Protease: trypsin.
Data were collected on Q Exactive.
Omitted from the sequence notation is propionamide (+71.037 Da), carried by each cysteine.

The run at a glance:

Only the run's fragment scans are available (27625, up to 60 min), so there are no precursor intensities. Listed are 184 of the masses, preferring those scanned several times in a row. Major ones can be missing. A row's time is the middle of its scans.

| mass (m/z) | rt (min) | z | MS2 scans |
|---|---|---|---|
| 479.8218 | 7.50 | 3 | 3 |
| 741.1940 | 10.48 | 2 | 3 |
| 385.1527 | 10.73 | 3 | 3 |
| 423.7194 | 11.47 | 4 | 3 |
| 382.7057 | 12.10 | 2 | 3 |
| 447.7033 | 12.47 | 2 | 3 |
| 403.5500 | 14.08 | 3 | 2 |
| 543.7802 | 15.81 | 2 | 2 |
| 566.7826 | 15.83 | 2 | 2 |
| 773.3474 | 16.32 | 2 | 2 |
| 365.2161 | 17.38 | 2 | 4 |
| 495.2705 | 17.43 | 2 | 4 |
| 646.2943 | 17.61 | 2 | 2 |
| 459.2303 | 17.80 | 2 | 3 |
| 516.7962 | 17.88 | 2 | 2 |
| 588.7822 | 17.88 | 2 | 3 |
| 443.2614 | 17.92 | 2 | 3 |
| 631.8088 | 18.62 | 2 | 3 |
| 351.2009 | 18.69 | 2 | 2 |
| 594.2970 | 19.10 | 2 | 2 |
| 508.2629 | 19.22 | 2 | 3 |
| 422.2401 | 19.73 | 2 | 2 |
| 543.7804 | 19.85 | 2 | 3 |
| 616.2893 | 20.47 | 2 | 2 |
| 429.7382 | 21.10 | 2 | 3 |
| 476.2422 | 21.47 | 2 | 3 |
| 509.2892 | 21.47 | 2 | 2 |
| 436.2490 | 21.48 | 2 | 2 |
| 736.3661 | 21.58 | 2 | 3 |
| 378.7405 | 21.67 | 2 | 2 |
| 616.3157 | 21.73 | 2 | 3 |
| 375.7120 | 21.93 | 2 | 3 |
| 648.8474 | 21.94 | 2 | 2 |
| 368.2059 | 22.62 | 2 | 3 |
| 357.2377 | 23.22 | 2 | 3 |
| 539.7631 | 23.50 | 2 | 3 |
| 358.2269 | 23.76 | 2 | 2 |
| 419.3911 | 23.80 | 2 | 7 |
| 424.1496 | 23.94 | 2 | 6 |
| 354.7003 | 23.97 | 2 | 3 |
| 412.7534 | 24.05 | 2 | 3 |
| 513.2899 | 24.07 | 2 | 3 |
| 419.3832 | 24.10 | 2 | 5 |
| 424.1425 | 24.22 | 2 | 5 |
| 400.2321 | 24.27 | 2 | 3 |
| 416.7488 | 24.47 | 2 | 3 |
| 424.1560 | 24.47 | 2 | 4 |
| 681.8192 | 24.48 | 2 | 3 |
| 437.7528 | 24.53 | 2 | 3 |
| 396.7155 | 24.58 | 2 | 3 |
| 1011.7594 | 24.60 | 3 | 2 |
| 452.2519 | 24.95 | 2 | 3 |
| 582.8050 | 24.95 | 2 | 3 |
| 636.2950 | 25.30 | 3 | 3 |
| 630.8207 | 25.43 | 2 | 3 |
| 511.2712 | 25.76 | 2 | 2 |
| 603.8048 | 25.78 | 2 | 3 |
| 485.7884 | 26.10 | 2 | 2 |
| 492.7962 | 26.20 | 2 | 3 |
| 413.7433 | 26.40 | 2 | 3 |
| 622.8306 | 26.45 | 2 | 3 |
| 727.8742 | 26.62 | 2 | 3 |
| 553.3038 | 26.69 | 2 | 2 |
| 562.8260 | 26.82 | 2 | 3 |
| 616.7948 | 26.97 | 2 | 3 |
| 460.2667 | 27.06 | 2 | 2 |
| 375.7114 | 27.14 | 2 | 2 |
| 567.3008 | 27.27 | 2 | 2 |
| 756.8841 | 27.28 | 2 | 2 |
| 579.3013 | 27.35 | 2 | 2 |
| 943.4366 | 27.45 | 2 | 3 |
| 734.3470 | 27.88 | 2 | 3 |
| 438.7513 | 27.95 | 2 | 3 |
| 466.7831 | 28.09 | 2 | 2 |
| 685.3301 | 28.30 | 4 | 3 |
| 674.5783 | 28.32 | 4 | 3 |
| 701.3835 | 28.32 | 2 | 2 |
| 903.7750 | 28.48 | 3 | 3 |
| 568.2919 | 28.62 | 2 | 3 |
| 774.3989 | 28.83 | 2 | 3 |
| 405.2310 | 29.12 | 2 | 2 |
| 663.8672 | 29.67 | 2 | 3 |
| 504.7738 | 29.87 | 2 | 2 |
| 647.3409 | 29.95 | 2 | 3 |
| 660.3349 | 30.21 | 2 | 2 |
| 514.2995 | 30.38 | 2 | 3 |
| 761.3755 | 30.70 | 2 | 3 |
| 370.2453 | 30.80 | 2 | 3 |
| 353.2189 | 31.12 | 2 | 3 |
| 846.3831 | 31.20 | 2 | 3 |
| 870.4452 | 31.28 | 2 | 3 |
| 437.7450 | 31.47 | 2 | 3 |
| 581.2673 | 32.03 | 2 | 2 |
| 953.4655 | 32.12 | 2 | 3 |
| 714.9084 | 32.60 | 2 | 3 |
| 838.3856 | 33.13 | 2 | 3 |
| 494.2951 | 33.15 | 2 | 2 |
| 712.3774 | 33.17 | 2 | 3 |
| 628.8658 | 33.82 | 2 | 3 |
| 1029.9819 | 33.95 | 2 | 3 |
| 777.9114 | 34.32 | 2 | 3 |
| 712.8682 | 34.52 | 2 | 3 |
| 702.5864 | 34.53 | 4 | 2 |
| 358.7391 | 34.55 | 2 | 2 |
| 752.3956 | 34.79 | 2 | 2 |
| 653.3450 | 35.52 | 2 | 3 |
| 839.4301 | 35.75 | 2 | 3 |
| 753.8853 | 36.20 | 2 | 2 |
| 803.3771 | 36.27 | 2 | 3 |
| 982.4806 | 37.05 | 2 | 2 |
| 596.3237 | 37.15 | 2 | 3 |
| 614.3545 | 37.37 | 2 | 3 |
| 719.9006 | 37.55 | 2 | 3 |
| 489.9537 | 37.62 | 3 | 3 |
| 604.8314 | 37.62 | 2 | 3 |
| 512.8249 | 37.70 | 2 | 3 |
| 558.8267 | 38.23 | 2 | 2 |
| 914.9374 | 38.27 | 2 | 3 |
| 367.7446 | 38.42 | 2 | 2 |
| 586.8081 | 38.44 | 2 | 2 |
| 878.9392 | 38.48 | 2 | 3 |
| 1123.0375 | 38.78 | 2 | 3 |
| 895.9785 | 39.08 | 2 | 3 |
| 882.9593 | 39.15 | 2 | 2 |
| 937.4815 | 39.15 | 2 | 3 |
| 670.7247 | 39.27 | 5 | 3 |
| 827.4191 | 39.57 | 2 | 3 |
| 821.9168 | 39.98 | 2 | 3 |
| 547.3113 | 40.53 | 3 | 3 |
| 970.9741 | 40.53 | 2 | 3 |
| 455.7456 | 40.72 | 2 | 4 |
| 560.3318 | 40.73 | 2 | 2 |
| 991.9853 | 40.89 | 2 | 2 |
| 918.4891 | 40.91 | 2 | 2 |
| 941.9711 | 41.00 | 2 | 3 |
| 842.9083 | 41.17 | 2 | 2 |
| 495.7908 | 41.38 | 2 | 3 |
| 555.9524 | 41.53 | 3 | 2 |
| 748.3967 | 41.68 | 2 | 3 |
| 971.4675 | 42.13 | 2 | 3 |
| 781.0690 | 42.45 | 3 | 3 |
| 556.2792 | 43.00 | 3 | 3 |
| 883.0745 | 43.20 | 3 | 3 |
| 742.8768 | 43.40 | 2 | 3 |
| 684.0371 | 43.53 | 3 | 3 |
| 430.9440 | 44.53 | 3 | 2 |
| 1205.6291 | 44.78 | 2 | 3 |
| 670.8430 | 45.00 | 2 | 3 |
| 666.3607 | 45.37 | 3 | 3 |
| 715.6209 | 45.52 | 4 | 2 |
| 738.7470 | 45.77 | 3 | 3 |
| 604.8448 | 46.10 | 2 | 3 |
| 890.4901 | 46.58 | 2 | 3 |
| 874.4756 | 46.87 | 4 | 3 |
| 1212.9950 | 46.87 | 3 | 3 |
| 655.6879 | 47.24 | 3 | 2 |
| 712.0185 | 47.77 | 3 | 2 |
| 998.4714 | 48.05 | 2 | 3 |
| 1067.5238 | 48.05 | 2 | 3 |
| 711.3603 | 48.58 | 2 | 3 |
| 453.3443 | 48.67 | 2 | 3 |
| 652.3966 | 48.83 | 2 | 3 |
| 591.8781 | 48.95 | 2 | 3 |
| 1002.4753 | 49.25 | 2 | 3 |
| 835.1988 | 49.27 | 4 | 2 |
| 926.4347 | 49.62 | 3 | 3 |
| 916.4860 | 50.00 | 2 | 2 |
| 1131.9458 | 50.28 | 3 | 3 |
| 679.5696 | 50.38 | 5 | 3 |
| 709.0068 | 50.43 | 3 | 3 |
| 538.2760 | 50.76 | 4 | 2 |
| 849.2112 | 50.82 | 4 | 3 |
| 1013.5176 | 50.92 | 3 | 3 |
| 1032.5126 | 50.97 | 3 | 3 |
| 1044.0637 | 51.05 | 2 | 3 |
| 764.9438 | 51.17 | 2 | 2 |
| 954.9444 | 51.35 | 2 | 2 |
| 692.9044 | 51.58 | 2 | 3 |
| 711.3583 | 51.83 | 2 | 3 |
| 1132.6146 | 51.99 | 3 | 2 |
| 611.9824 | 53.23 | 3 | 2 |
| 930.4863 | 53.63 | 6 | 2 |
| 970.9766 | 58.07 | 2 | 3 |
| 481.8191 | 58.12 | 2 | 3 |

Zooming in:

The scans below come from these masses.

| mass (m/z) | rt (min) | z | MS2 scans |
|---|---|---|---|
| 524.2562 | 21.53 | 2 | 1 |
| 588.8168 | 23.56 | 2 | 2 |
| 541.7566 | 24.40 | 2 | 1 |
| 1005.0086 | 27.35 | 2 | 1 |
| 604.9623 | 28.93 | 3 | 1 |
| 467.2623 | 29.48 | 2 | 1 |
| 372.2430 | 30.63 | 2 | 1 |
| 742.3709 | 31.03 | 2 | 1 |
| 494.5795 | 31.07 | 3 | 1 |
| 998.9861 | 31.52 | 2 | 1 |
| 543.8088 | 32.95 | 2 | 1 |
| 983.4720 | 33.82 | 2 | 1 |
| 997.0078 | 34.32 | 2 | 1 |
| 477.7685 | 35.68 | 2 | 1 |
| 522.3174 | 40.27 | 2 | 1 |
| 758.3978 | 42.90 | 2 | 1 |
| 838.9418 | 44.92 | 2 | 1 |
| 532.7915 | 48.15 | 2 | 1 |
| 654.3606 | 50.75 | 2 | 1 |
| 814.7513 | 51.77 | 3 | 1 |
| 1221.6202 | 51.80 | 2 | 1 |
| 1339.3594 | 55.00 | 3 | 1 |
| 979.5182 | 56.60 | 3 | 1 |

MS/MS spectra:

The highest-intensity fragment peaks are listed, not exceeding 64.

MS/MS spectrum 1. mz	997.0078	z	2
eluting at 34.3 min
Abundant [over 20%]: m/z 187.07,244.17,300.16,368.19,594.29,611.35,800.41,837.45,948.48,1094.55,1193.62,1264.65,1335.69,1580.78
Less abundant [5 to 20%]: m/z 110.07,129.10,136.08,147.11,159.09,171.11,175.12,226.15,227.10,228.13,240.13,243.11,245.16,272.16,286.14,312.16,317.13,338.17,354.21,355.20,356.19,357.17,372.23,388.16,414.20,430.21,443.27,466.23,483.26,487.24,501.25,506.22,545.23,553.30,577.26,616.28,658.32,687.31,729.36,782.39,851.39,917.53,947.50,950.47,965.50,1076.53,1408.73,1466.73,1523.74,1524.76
Likeliest peptide: GEILGGMAAVEQPEPAAQPK - confident
Fragment annotation:
147.11  y1
244.17  y2
372.23  y3
443.27  y4
611.35  y6
837.45  y8
965.50  y9
1094.55  y10
1193.62  y11
1264.65  y12
1335.69  y13
1466.73  y14
1523.74  y15
1580.78  y16
187.07  b2
300.16  b3
658.32  b7
729.36  b8
129.10  y1-H2O
226.15  y2-H2O
354.21  y3-H2O
355.20  y3-NH3
947.50  y9-H2O
948.48  y9-NH3
1076.53  y10-H2O
782.39  b9-H2O
272.16  a3
171.11  LG internal
227.10  PE internal
228.13  LGG internal
240.13  PAA internal
317.13  GGMA internal
357.17  VEQ internal
368.19  PAAQ internal
466.23  PEPAA internal
594.29  PEPAAQ internal

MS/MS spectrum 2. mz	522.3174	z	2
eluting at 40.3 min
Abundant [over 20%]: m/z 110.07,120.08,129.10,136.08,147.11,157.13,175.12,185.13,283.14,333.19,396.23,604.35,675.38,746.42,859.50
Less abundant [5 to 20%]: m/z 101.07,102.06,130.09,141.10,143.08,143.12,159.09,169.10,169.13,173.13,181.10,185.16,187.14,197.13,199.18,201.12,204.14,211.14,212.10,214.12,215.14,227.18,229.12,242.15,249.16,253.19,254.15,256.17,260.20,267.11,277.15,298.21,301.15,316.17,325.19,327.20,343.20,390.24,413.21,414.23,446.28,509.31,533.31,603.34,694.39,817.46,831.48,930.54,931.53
Likeliest peptide: LAIAAASIWK - confident
Fragment annotation:
147.11  y1
333.19  y2
446.28  y3
533.31  y4
604.35  y5
675.38  y6
746.42  y7
859.50  y8
930.54  y9
185.13  b2
298.21  b3
129.10  y1-H2O
130.09  y1-NH3
316.17  y2-NH3
157.13  a2
143.08  AA internal
173.13  SI-CO internal
201.12  SI internal
214.12  AAA internal
256.17  AIA internal
301.15  AAAS internal
327.20  AIAA internal
343.20  AASI internal
159.09  immonium W

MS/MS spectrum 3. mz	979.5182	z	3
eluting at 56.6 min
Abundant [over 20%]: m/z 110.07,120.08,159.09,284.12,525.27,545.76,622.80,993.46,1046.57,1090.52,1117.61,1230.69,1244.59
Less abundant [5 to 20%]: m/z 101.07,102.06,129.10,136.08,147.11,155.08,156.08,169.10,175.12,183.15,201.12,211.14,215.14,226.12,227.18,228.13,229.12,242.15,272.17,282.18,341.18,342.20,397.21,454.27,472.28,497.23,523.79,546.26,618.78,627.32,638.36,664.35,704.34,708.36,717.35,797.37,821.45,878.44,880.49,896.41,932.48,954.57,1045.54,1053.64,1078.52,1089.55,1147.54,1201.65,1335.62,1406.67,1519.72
Likeliest peptide: GLPGAAMHDPCTIAWLLAPQLFTGVER at M+1 - probable
Fragment annotation:
175.12  y1
708.36  y6
821.45  y7
1046.57  y9
523.79  y9++
1117.61  y10
1230.69  y11
1335.62  b13
1406.67  b14
932.48  y8-NH3
717.35  b8-H2O
226.12  PGA internal
282.18  LAP internal
101.07  immonium Q
102.06  immonium E
110.07  immonium H
120.08  immonium F
159.09  immonium W

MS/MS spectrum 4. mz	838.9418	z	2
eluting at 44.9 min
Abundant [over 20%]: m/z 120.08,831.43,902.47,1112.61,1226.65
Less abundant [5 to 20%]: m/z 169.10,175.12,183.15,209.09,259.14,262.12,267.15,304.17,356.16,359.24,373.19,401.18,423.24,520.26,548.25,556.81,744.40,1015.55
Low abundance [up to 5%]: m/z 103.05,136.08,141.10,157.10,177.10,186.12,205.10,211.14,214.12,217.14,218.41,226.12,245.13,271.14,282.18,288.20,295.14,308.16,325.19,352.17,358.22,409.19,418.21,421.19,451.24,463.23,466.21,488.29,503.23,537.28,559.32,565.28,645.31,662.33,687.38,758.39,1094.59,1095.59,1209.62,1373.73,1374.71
Likeliest peptide: VGFFNPIASGQAEALR - confident
Fragment annotation:
175.12  y1
288.20  y2
359.24  y3
488.29  y4
559.32  y5
687.38  y6
744.40  y7
831.43  y8
902.47  y9
1015.55  y10
1112.61  y11
556.81  y11++
1226.65  y12
1373.73  y13
157.10  b2
304.17  b3
451.24  b4
565.28  b5
662.33  b6
1094.59  y11-H2O
1095.59  y11-NH3
1209.62  y12-NH3
548.25  b5-NH3
645.31  b6-NH3
758.39  b7-NH3
423.24  a4
537.28  a5
177.10  GF-CO internal
183.15  PI-CO internal
205.10  GF internal
211.14  PI internal
262.12  FN internal
267.15  FF-CO internal
282.18  PIA internal
295.14  FF internal
325.19  NPI internal
352.17  GFF internal
409.19  FFN internal
466.21  GFFN internal
120.08  immonium F

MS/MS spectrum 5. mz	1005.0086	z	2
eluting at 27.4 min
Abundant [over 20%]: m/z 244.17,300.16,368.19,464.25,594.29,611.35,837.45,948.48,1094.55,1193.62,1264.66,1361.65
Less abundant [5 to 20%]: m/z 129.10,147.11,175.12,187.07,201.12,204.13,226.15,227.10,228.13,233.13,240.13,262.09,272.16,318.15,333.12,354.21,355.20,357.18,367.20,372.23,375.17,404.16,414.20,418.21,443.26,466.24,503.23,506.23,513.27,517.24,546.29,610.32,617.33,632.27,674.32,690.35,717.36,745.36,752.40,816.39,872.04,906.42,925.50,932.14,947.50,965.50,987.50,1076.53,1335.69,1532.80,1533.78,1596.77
Against scan 1, this peptide measures about 16.00 Da heavier. Shared peaks include scan 1's y4, y6, y8, y9, y10, y11, y12 and y13. Shifted by that mass: that scan's b7 to 674.32, b8 to 745.36, y16 to 1596.77.
Likeliest peptide: GEILGGM[Oxidation]AAVEQPEPAAQPK - confident
Fragment annotation:
147.11  y1
244.17  y2
372.23  y3
443.26  y4
611.35  y6
837.45  y8
965.50  y9
1094.55  y10
1193.62  y11
1264.66  y12
1335.69  y13
1596.77  y16
187.07  b2
300.16  b3
674.32  b7
745.36  b8
816.39  b9
129.10  y1-H2O
226.15  y2-H2O
354.21  y3-H2O
355.20  y3-NH3
947.50  y9-H2O
948.48  y9-NH3
1076.53  y10-H2O
610.32  b7-CH4SO
752.40  b9-CH4SO
272.16  a3
717.36  a8
227.10  PE internal
228.13  LGG internal
240.13  PAA internal
262.09  GGM[Oxidation] internal
333.12  GGM[Oxidation]A internal
357.18  VEQ internal
368.19  PAAQ internal
375.17  LGGM[Oxidation] internal
594.29  PEPAAQ internal

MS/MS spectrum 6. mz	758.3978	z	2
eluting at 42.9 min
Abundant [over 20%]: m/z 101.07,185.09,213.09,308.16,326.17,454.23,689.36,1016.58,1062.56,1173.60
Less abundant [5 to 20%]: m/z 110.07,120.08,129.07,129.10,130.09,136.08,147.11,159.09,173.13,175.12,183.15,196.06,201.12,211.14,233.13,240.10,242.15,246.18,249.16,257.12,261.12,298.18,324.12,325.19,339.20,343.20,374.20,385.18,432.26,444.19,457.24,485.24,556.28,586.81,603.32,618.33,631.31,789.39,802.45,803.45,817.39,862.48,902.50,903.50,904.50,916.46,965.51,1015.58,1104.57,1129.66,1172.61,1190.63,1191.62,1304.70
Likeliest peptide: DPIQPYIAGEWVK - confident
Fragment annotation:
147.11  y1
246.18  y2
432.26  y3
618.33  y5
689.36  y6
802.45  y7
965.51  y8
1062.56  y9
1190.63  y10
213.09  b2
326.17  b3
454.23  b4
129.10  y1-H2O
130.09  y1-NH3
1172.61  y10-H2O
1173.60  y10-NH3
586.81  y10-H2O++
308.16  b3-H2O
185.09  a2
298.18  a3
183.15  PI-CO internal
211.14  PI internal
233.13  PY-CO internal
242.15  IQ internal
261.12  PY internal
339.20  PIQ internal
444.19  AGEW internal
631.31  PYIAGE internal
101.07  immonium Q
136.08  immonium Y
159.09  immonium W
Another precursor seems to contribute: GAQQILTAVEQAGVK (2+), giving b2 129.07, b3 257.12, b4 385.18, y9 902.50, y10 1015.58

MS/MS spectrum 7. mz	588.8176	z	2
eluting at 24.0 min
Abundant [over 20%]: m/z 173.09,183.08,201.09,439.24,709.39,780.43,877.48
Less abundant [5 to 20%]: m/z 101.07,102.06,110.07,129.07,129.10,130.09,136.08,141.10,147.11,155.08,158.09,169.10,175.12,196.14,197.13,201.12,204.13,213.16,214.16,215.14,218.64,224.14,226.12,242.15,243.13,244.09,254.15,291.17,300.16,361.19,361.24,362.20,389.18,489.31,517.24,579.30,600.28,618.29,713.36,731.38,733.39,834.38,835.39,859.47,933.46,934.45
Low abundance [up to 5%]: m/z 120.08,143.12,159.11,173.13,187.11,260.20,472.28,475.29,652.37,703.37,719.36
Likeliest peptide: EAVPAGYQTLK - confident
Fragment annotation:
147.11  y1
260.20  y2
361.24  y3
652.37  y5
709.39  y6
780.43  y7
877.48  y8
439.24  y8++
201.09  b2
300.16  b3
129.10  y1-H2O
130.09  y1-NH3
472.28  y4-NH3
859.47  y8-H2O
183.08  b2-H2O
102.06  a1
173.09  a2
129.07  AG internal
141.10  PA-CO internal
169.10  PA internal
197.13  VP internal
215.14  TL internal
226.12  PAG internal
389.18  PAGY internal
517.24  PAGYQ internal
618.29  PAGYQT internal
101.07  immonium Q
136.08  immonium Y

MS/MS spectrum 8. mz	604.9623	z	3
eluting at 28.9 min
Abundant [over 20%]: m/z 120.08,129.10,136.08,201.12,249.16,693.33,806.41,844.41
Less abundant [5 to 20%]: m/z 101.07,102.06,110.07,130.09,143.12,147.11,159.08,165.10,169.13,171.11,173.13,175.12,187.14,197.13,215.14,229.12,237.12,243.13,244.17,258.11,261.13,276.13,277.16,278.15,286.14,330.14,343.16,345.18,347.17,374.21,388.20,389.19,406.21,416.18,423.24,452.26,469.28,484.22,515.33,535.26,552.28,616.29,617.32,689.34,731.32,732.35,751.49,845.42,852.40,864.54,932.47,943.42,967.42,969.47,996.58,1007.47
Likeliest peptide: VEGSKDDLYLSAEQMK - confident
Fragment annotation:
147.11  y1
278.15  y2
406.21  y3
535.26  y4
693.33  y6
806.41  y7
969.47  y8
229.12  b2
286.14  b3
616.29  b6
731.32  b7
844.41  b8
1007.47  b9
129.10  y1-H2O
130.09  y1-NH3
261.13  y2-NH3
388.20  y3-H2O
389.19  y3-NH3
201.12  a2
159.08  SA internal
249.16  LY-CO internal
258.11  EQ internal
277.16  LY internal
416.18  SAEQ internal
101.07  immonium Q
102.06  immonium E
136.08  immonium Y

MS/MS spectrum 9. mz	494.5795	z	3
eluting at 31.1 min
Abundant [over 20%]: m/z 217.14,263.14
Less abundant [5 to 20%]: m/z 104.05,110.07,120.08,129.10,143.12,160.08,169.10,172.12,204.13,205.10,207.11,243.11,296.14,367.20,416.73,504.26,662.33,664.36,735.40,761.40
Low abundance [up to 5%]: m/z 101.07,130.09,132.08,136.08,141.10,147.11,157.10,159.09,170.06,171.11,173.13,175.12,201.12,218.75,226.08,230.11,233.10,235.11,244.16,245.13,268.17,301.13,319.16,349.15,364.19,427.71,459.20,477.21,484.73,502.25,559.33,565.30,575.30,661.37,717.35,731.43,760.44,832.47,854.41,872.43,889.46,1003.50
Likeliest peptide: MLSFNQVSAHYGK - confident
Fragment annotation:
147.11  y1
204.13  y2
367.20  y3
504.26  y4
575.30  y5
662.33  y6
761.40  y7
889.46  y8
1003.50  y9
502.25  y9++
245.13  b2
129.10  y1-H2O
130.09  y1-NH3
872.43  y8-NH3
217.14  a2
296.14  SAH internal
349.15  SFN internal
459.20  SAHY internal
477.21  SFNQ internal
101.07  immonium Q
104.05  immonium M
110.07  immonium H
120.08  immonium F
136.08  immonium Y

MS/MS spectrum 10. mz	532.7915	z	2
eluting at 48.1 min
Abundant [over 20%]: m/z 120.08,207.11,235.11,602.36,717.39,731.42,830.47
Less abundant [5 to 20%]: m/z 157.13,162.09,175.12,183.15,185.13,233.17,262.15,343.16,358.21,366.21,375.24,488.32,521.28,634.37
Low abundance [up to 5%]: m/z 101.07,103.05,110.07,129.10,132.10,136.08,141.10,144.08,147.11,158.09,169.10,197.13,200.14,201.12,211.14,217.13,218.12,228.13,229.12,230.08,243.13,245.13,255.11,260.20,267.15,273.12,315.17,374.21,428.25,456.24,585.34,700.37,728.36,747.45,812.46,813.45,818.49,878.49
Likeliest peptide: SFLDNILSR - confident
Fragment annotation:
175.12  y1
262.15  y2
375.24  y3
488.32  y4
602.36  y5
717.39  y6
830.47  y7
235.11  b2
158.09  y1-NH3
245.13  y2-NH3
358.21  y3-NH3
585.34  y5-NH3
700.37  y6-NH3
812.46  y7-H2O
813.45  y7-NH3
207.11  a2
200.14  NI-CO internal
201.12  LS internal
228.13  NI internal
229.12  LD internal
230.08  DN internal
343.16  LDN internal
428.25  NILS internal
456.24  LDNI internal
120.08  immonium F

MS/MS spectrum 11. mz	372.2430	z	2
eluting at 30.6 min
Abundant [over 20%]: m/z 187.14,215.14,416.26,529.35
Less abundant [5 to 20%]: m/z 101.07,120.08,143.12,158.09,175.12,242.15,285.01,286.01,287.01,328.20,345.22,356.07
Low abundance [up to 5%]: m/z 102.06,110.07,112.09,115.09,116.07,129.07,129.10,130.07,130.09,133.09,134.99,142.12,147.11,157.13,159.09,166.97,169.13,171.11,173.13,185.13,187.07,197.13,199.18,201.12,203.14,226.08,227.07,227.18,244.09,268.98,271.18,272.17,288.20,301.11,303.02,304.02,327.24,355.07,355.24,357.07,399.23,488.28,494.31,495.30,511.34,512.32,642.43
Likeliest peptide: TLLAGLR - possible; or TLLAGIR - possible
Leucine and isoleucine cannot be told apart here.
Fragment annotation for the first candidate:
175.12  y1
288.20  y2
345.22  y3
416.26  y4
529.35  y5
642.43  y6
215.14  b2
158.09  y1-NH3
271.18  y2-NH3
328.20  y3-NH3
399.23  y4-NH3
512.32  y5-NH3
197.13  b2-H2O
187.14  a2
101.07  AG-CO internal
129.07  AG internal
143.12  GL-CO internal
157.13  LA-CO internal
171.11  GL internal
185.13  LA internal
199.18  LL-CO internal
227.18  LL internal
242.15  LAG internal
355.24  LLAG internal
112.09  immonium R-NH3

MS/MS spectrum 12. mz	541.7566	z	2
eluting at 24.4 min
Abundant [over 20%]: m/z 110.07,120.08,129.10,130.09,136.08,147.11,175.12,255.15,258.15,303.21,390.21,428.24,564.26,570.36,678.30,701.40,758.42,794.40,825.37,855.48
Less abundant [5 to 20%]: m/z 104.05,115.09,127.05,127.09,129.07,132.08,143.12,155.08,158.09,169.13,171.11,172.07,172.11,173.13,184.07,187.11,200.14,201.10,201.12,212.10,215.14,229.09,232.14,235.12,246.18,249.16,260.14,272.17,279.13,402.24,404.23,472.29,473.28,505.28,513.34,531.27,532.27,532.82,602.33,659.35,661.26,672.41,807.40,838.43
Likeliest peptide: SGIFNCGTGR - confident
Fragment annotation:
175.12  y1
232.14  y2
390.21  y4
564.26  y5
678.30  y6
825.37  y7
258.15  b3
158.09  y1-NH3
127.05  b2-H2O
120.08  immonium F

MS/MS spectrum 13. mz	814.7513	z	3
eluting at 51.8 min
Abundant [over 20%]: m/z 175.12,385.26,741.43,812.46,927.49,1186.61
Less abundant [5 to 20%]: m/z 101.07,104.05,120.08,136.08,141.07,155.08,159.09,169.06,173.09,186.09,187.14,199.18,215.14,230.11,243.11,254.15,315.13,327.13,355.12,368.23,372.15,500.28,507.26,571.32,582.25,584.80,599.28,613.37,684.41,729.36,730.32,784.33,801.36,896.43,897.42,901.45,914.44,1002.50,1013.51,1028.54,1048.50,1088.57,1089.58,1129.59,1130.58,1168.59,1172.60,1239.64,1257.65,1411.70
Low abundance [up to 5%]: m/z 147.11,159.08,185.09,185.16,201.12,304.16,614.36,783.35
Likeliest peptide: ANGEQVMAIVATAGTTDAGAIDPLR - confident
Fragment annotation:
175.12  y1
385.26  y3
500.28  y4
613.37  y5
684.41  y6
741.43  y7
812.46  y8
927.49  y9
1028.54  y10
1129.59  y11
1186.61  y12
1257.65  y13
186.09  b2
243.11  b3
372.15  b4
599.28  b6
730.32  b7
801.36  b8
914.44  b9
1013.51  b10
368.23  y3-NH3
1168.59  y12-H2O
584.80  y12-H2O++
1239.64  y13-H2O
169.06  b2-NH3
355.12  b4-NH3
582.25  b6-NH3
783.35  b8-H2O
784.33  b8-NH3
896.43  b9-H2O
897.42  b9-NH3
141.07  GT-H2O internal
155.08  AT-H2O internal
159.08  GT internal
173.09  AT internal
230.11  TAG internal
315.13  GEQ internal
101.07  immonium Q
104.05  immonium M

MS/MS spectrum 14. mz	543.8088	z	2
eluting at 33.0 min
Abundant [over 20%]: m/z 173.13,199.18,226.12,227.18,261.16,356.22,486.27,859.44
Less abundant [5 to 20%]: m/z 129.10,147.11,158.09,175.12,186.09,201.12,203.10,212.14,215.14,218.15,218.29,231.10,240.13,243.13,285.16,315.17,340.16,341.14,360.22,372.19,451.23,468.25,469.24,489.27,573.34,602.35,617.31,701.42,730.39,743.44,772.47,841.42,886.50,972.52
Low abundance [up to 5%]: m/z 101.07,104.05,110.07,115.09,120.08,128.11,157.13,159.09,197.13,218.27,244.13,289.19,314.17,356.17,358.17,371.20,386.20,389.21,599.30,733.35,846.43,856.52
Likeliest peptide: LLELMPQNK at M+1 - confident
Fragment annotation:
147.11  y1
261.16  y2
389.21  y3
486.27  y4
617.31  y5
730.39  y6
859.44  y7
972.52  y8
227.18  b2
356.22  b3
129.10  y1-H2O
244.13  y2-NH3
371.20  y3-H2O
372.19  y3-NH3
468.25  y4-H2O
469.24  y4-NH3
841.42  y7-H2O
199.18  a2
215.14  LE-CO internal
226.12  PQ internal
243.13  LE internal
340.16  PQN internal
101.07  immonium Q
104.05  immonium M

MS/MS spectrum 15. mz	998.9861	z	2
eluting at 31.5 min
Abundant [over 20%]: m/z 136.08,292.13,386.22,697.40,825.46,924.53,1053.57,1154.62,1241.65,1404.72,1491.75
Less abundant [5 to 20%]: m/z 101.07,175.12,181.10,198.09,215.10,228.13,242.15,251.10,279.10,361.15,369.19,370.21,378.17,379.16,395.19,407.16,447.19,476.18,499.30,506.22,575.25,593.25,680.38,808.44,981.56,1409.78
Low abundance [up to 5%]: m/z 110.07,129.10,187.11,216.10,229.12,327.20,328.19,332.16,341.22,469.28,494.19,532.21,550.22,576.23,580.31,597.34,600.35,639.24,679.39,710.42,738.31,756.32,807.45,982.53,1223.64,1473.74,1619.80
Likeliest peptide: VDYQSYSTEVQPTLPNR - confident
Fragment annotation:
175.12  y1
386.22  y3
499.30  y4
600.35  y5
697.40  y6
825.46  y7
924.53  y8
1053.57  y9
1154.62  y10
1241.65  y11
1404.72  y12
1491.75  y13
1619.80  y14
215.10  b2
378.17  b3
506.22  b4
593.25  b5
756.32  b6
369.19  y3-NH3
679.39  y6-H2O
680.38  y6-NH3
807.45  y7-H2O
1223.64  y11-H2O
1473.74  y13-H2O
575.25  b5-H2O
576.23  b5-NH3
738.31  b6-H2O
187.11  a2
198.09  QS-H2O internal
216.10  QS internal
228.13  VQ internal
229.12  EV internal
251.10  SY internal
279.10  DY internal
292.13  YQ internal
361.15  YQS-H2O internal
379.16  YQS internal
407.16  DYQ internal
494.19  DYQS internal
101.07  immonium Q
136.08  immonium Y

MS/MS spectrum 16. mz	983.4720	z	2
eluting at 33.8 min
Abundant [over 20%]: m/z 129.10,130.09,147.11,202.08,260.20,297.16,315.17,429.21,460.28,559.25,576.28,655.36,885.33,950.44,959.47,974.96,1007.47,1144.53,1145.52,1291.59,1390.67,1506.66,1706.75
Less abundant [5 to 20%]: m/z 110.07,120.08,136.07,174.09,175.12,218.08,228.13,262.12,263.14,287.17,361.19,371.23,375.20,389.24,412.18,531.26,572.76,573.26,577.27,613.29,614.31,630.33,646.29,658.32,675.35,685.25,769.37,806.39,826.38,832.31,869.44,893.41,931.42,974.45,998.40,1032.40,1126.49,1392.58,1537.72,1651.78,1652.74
Likeliest peptide: unidentified

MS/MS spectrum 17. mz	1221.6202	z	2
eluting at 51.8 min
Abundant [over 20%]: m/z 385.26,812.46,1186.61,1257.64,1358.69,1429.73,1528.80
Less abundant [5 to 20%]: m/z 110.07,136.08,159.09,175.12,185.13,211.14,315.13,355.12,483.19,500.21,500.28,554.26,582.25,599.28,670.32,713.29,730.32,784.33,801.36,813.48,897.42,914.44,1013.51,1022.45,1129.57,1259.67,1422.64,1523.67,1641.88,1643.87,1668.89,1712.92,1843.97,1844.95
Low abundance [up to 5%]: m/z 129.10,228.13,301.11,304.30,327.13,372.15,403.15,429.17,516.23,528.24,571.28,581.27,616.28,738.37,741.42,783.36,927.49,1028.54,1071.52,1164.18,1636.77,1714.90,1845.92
The same neutral mass as scan 13, in a different charge state and at about the same time. Shared peaks include scan 13's y3, y4, y7, y8, y9, y10, y12 and y13.
Likeliest peptide: ANGEQVMAIVATAGTTDAGAIDPLR - confident
Fragment annotation:
175.12  y1
385.26  y3
500.28  y4
741.42  y7
812.46  y8
927.49  y9
1028.54  y10
1186.61  y12
1257.64  y13
1358.69  y14
1429.73  y15
1528.80  y16
1641.88  y17
1712.92  y18
1843.97  y19
372.15  b4
500.21  b5
599.28  b6
730.32  b7
801.36  b8
914.44  b9
1013.51  b10
355.12  b4-NH3
581.27  b6-H2O
582.25  b6-NH3
713.29  b7-NH3
784.33  b8-NH3
897.42  b9-NH3
571.28  a6
185.13  AI internal
211.14  PL internal
228.13  QV internal
301.11  NGE internal
315.13  GEQ internal
429.17  NGEQ internal

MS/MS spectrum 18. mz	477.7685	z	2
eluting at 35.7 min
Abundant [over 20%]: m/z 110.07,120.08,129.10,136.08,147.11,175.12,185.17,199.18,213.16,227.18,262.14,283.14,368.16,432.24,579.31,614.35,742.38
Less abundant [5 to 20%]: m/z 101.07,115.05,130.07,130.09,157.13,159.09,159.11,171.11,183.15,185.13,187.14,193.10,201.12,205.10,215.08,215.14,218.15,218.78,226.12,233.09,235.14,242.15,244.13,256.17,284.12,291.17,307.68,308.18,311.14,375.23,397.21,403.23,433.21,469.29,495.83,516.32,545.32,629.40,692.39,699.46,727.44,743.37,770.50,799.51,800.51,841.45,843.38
Likeliest peptide: IVYFGLDK - confident
Fragment annotation:
147.11  y1
262.14  y2
375.23  y3
432.24  y4
579.31  y5
742.38  y6
841.45  y7
213.16  b2
129.10  y1-H2O
130.09  y1-NH3
244.13  y2-H2O
185.17  a2
171.11  GL internal
205.10  FG internal
283.14  YF-CO internal
311.14  YF internal
368.16  YFG internal
433.21  FGLD internal
120.08  immonium F
136.08  immonium Y

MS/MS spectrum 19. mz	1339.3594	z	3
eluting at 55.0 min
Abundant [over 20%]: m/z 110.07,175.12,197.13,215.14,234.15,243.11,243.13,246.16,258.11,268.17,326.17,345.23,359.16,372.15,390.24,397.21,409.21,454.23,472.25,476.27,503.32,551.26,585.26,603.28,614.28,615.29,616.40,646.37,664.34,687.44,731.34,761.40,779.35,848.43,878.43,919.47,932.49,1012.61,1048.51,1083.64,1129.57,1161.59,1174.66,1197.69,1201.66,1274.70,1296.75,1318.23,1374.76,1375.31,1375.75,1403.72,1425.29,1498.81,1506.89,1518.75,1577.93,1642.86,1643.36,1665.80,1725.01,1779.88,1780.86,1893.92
Likeliest peptide: LTAGEMQGGCFTISSLGGIGTTHFAPIVNAPEVAILGVSK at M+1 - probable
Fragment annotation:
234.15  y2
390.24  y4
503.32  y5
616.40  y6
687.44  y7
1012.61  y10
1083.64  y11
1197.69  y12
1296.75  y13
1506.89  y15
1577.93  y16
1725.01  y17
1174.66  y24++
1274.70  y26++
1318.23  y27++
1374.76  y28++
1425.29  y29++
1498.81  y30++
1642.86  y33++
215.14  b2
472.25  b5
603.28  b6
731.34  b7
197.13  b2-H2O
268.17  b3-H2O
454.23  b5-H2O
585.26  b6-H2O
243.11  QGG internal
258.11  AGE internal
326.17  PEV internal
359.16  TAGE internal
397.21  APEV internal
110.07  immonium H
1643.36  y33++ 13C

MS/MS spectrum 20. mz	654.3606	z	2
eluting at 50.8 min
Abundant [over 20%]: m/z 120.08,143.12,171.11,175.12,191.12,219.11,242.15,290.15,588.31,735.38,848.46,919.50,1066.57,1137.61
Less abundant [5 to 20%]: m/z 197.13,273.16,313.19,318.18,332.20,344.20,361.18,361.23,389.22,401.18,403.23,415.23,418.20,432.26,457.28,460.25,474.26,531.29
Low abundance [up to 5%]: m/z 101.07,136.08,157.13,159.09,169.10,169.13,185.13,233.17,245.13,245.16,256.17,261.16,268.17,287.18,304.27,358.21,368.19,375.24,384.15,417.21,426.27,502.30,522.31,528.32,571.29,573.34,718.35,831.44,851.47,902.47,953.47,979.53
Likeliest peptide: AVAFALFGLQDR - confident
Fragment annotation:
175.12  y1
290.15  y2
418.20  y3
531.29  y4
588.31  y5
735.38  y6
368.19  y6++
848.46  y7
919.50  y8
1066.57  y9
1137.61  y10
171.11  b2
242.15  b3
389.22  b4
460.25  b5
573.34  b6
401.18  y3-NH3
571.29  y5-NH3
718.35  y6-NH3
831.44  y7-NH3
902.47  y8-NH3
143.12  a2
432.26  a5
157.13  AL-CO internal
185.13  AL internal
191.12  AF-CO internal
219.11  AF internal
233.17  LF-CO internal
261.16  LF internal
318.18  VAF internal
332.20  FAL internal
403.23  AFAL internal
101.07  immonium Q
120.08  immonium F

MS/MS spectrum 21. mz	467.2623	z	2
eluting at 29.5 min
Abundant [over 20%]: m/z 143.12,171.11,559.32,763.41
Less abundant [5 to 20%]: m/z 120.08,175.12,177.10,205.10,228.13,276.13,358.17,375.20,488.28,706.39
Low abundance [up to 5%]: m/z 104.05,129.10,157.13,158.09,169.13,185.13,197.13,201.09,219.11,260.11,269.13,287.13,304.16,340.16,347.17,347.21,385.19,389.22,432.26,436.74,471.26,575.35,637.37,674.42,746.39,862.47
Likeliest peptide: AVGFAIAER - confident
Fragment annotation:
175.12  y1
304.16  y2
488.28  y4
706.39  y6
763.41  y7
171.11  b2
228.13  b3
375.20  b4
559.32  b6
158.09  y1-NH3
287.13  y2-NH3
358.17  y3-NH3
471.26  y4-NH3
746.39  y7-NH3
143.12  a2
347.21  a4
157.13  AI-CO internal
177.10  GF-CO internal
185.13  AI internal
201.09  AE internal
205.10  GF internal
219.11  FA internal
276.13  GFA internal
389.22  GFAI internal
120.08  immonium F

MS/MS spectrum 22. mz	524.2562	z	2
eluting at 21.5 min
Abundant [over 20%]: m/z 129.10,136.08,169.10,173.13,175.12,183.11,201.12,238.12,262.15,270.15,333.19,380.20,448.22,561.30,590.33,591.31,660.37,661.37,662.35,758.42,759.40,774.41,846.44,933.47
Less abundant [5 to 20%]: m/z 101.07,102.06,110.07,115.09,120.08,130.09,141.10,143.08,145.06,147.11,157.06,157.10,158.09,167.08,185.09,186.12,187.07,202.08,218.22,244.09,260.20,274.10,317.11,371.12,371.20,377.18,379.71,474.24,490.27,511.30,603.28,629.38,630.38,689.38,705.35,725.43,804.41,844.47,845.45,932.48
Likeliest peptide: SGENVLDSAR - confident
Fragment annotation:
175.12  y1
333.19  y3
448.22  y4
561.30  y5
660.37  y6
774.41  y7
145.06  b2
274.10  b3
158.09  y1-NH3
371.12  b4-NH3
102.06  immonium E

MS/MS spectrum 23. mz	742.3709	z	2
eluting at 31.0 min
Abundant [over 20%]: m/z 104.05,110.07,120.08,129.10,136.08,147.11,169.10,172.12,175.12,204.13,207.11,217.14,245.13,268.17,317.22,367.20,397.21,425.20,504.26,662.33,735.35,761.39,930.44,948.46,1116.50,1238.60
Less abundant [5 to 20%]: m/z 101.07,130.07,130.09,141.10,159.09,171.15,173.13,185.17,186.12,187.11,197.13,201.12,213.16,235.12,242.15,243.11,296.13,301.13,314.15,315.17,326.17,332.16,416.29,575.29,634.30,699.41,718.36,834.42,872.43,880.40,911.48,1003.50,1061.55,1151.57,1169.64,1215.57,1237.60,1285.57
Likeliest peptide: MLSFNQVSAHYGK at M+2 - confident
Fragment annotation:
147.11  y1
204.13  y2
367.20  y3
504.26  y4
575.29  y5
662.33  y6
761.39  y7
1003.50  y9
1237.60  y11
245.13  b2
332.16  b3
129.10  y1-H2O
130.09  y1-NH3
186.12  y2-H2O
187.11  y2-NH3
872.43  y8-NH3
314.15  b3-H2O
217.14  a2
173.13  LS-CO internal
201.12  LS internal
243.11  NQ internal
296.13  SAH internal
301.13  HY internal
315.17  QVS internal
101.07  immonium Q
104.05  immonium M
110.07  immonium H
120.08  immonium F
136.08  immonium Y
1238.60  y11 13C

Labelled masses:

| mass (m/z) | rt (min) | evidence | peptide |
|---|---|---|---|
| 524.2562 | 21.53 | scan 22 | SGENVLDSAR |
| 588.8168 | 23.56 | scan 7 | EAVPAGYQTLK |
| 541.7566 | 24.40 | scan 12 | SGIFNCGTGR |
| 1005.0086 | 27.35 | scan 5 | GEILGGM[Oxidation]AAVEQPEPAAQPK |
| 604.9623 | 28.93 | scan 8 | VEGSKDDLYLSAEQMK |
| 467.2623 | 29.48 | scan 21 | AVGFAIAER |
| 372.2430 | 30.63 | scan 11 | TLLAGLR (I or L uncertain) |
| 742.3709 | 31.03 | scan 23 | MLSFNQVSAHYGK at M+2 |
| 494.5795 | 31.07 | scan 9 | MLSFNQVSAHYGK |
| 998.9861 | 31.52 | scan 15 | VDYQSYSTEVQPTLPNR |
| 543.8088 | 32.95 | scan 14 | LLELMPQNK at M+1 |
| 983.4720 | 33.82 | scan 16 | unknown |
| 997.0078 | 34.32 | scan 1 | GEILGGMAAVEQPEPAAQPK |
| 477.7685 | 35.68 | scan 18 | IVYFGLDK |
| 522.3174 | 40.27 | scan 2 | LAIAAASIWK |
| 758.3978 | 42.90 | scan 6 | DPIQPYIAGEWVK |
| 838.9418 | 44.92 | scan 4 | VGFFNPIASGQAEALR |
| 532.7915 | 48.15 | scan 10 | SFLDNILSR |
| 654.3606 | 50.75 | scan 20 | AVAFALFGLQDR |
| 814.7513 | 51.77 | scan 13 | ANGEQVMAIVATAGTTDAGAIDPLR |
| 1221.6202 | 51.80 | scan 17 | ANGEQVMAIVATAGTTDAGAIDPLR |
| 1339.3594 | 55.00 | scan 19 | LTAGEMQGGCFTISSLGGIGTTHFAPIVNAPEVAILGVSK at M+1 |
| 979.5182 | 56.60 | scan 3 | GLPGAAMHDPCTIAWLLAPQLFTGVER at M+1 |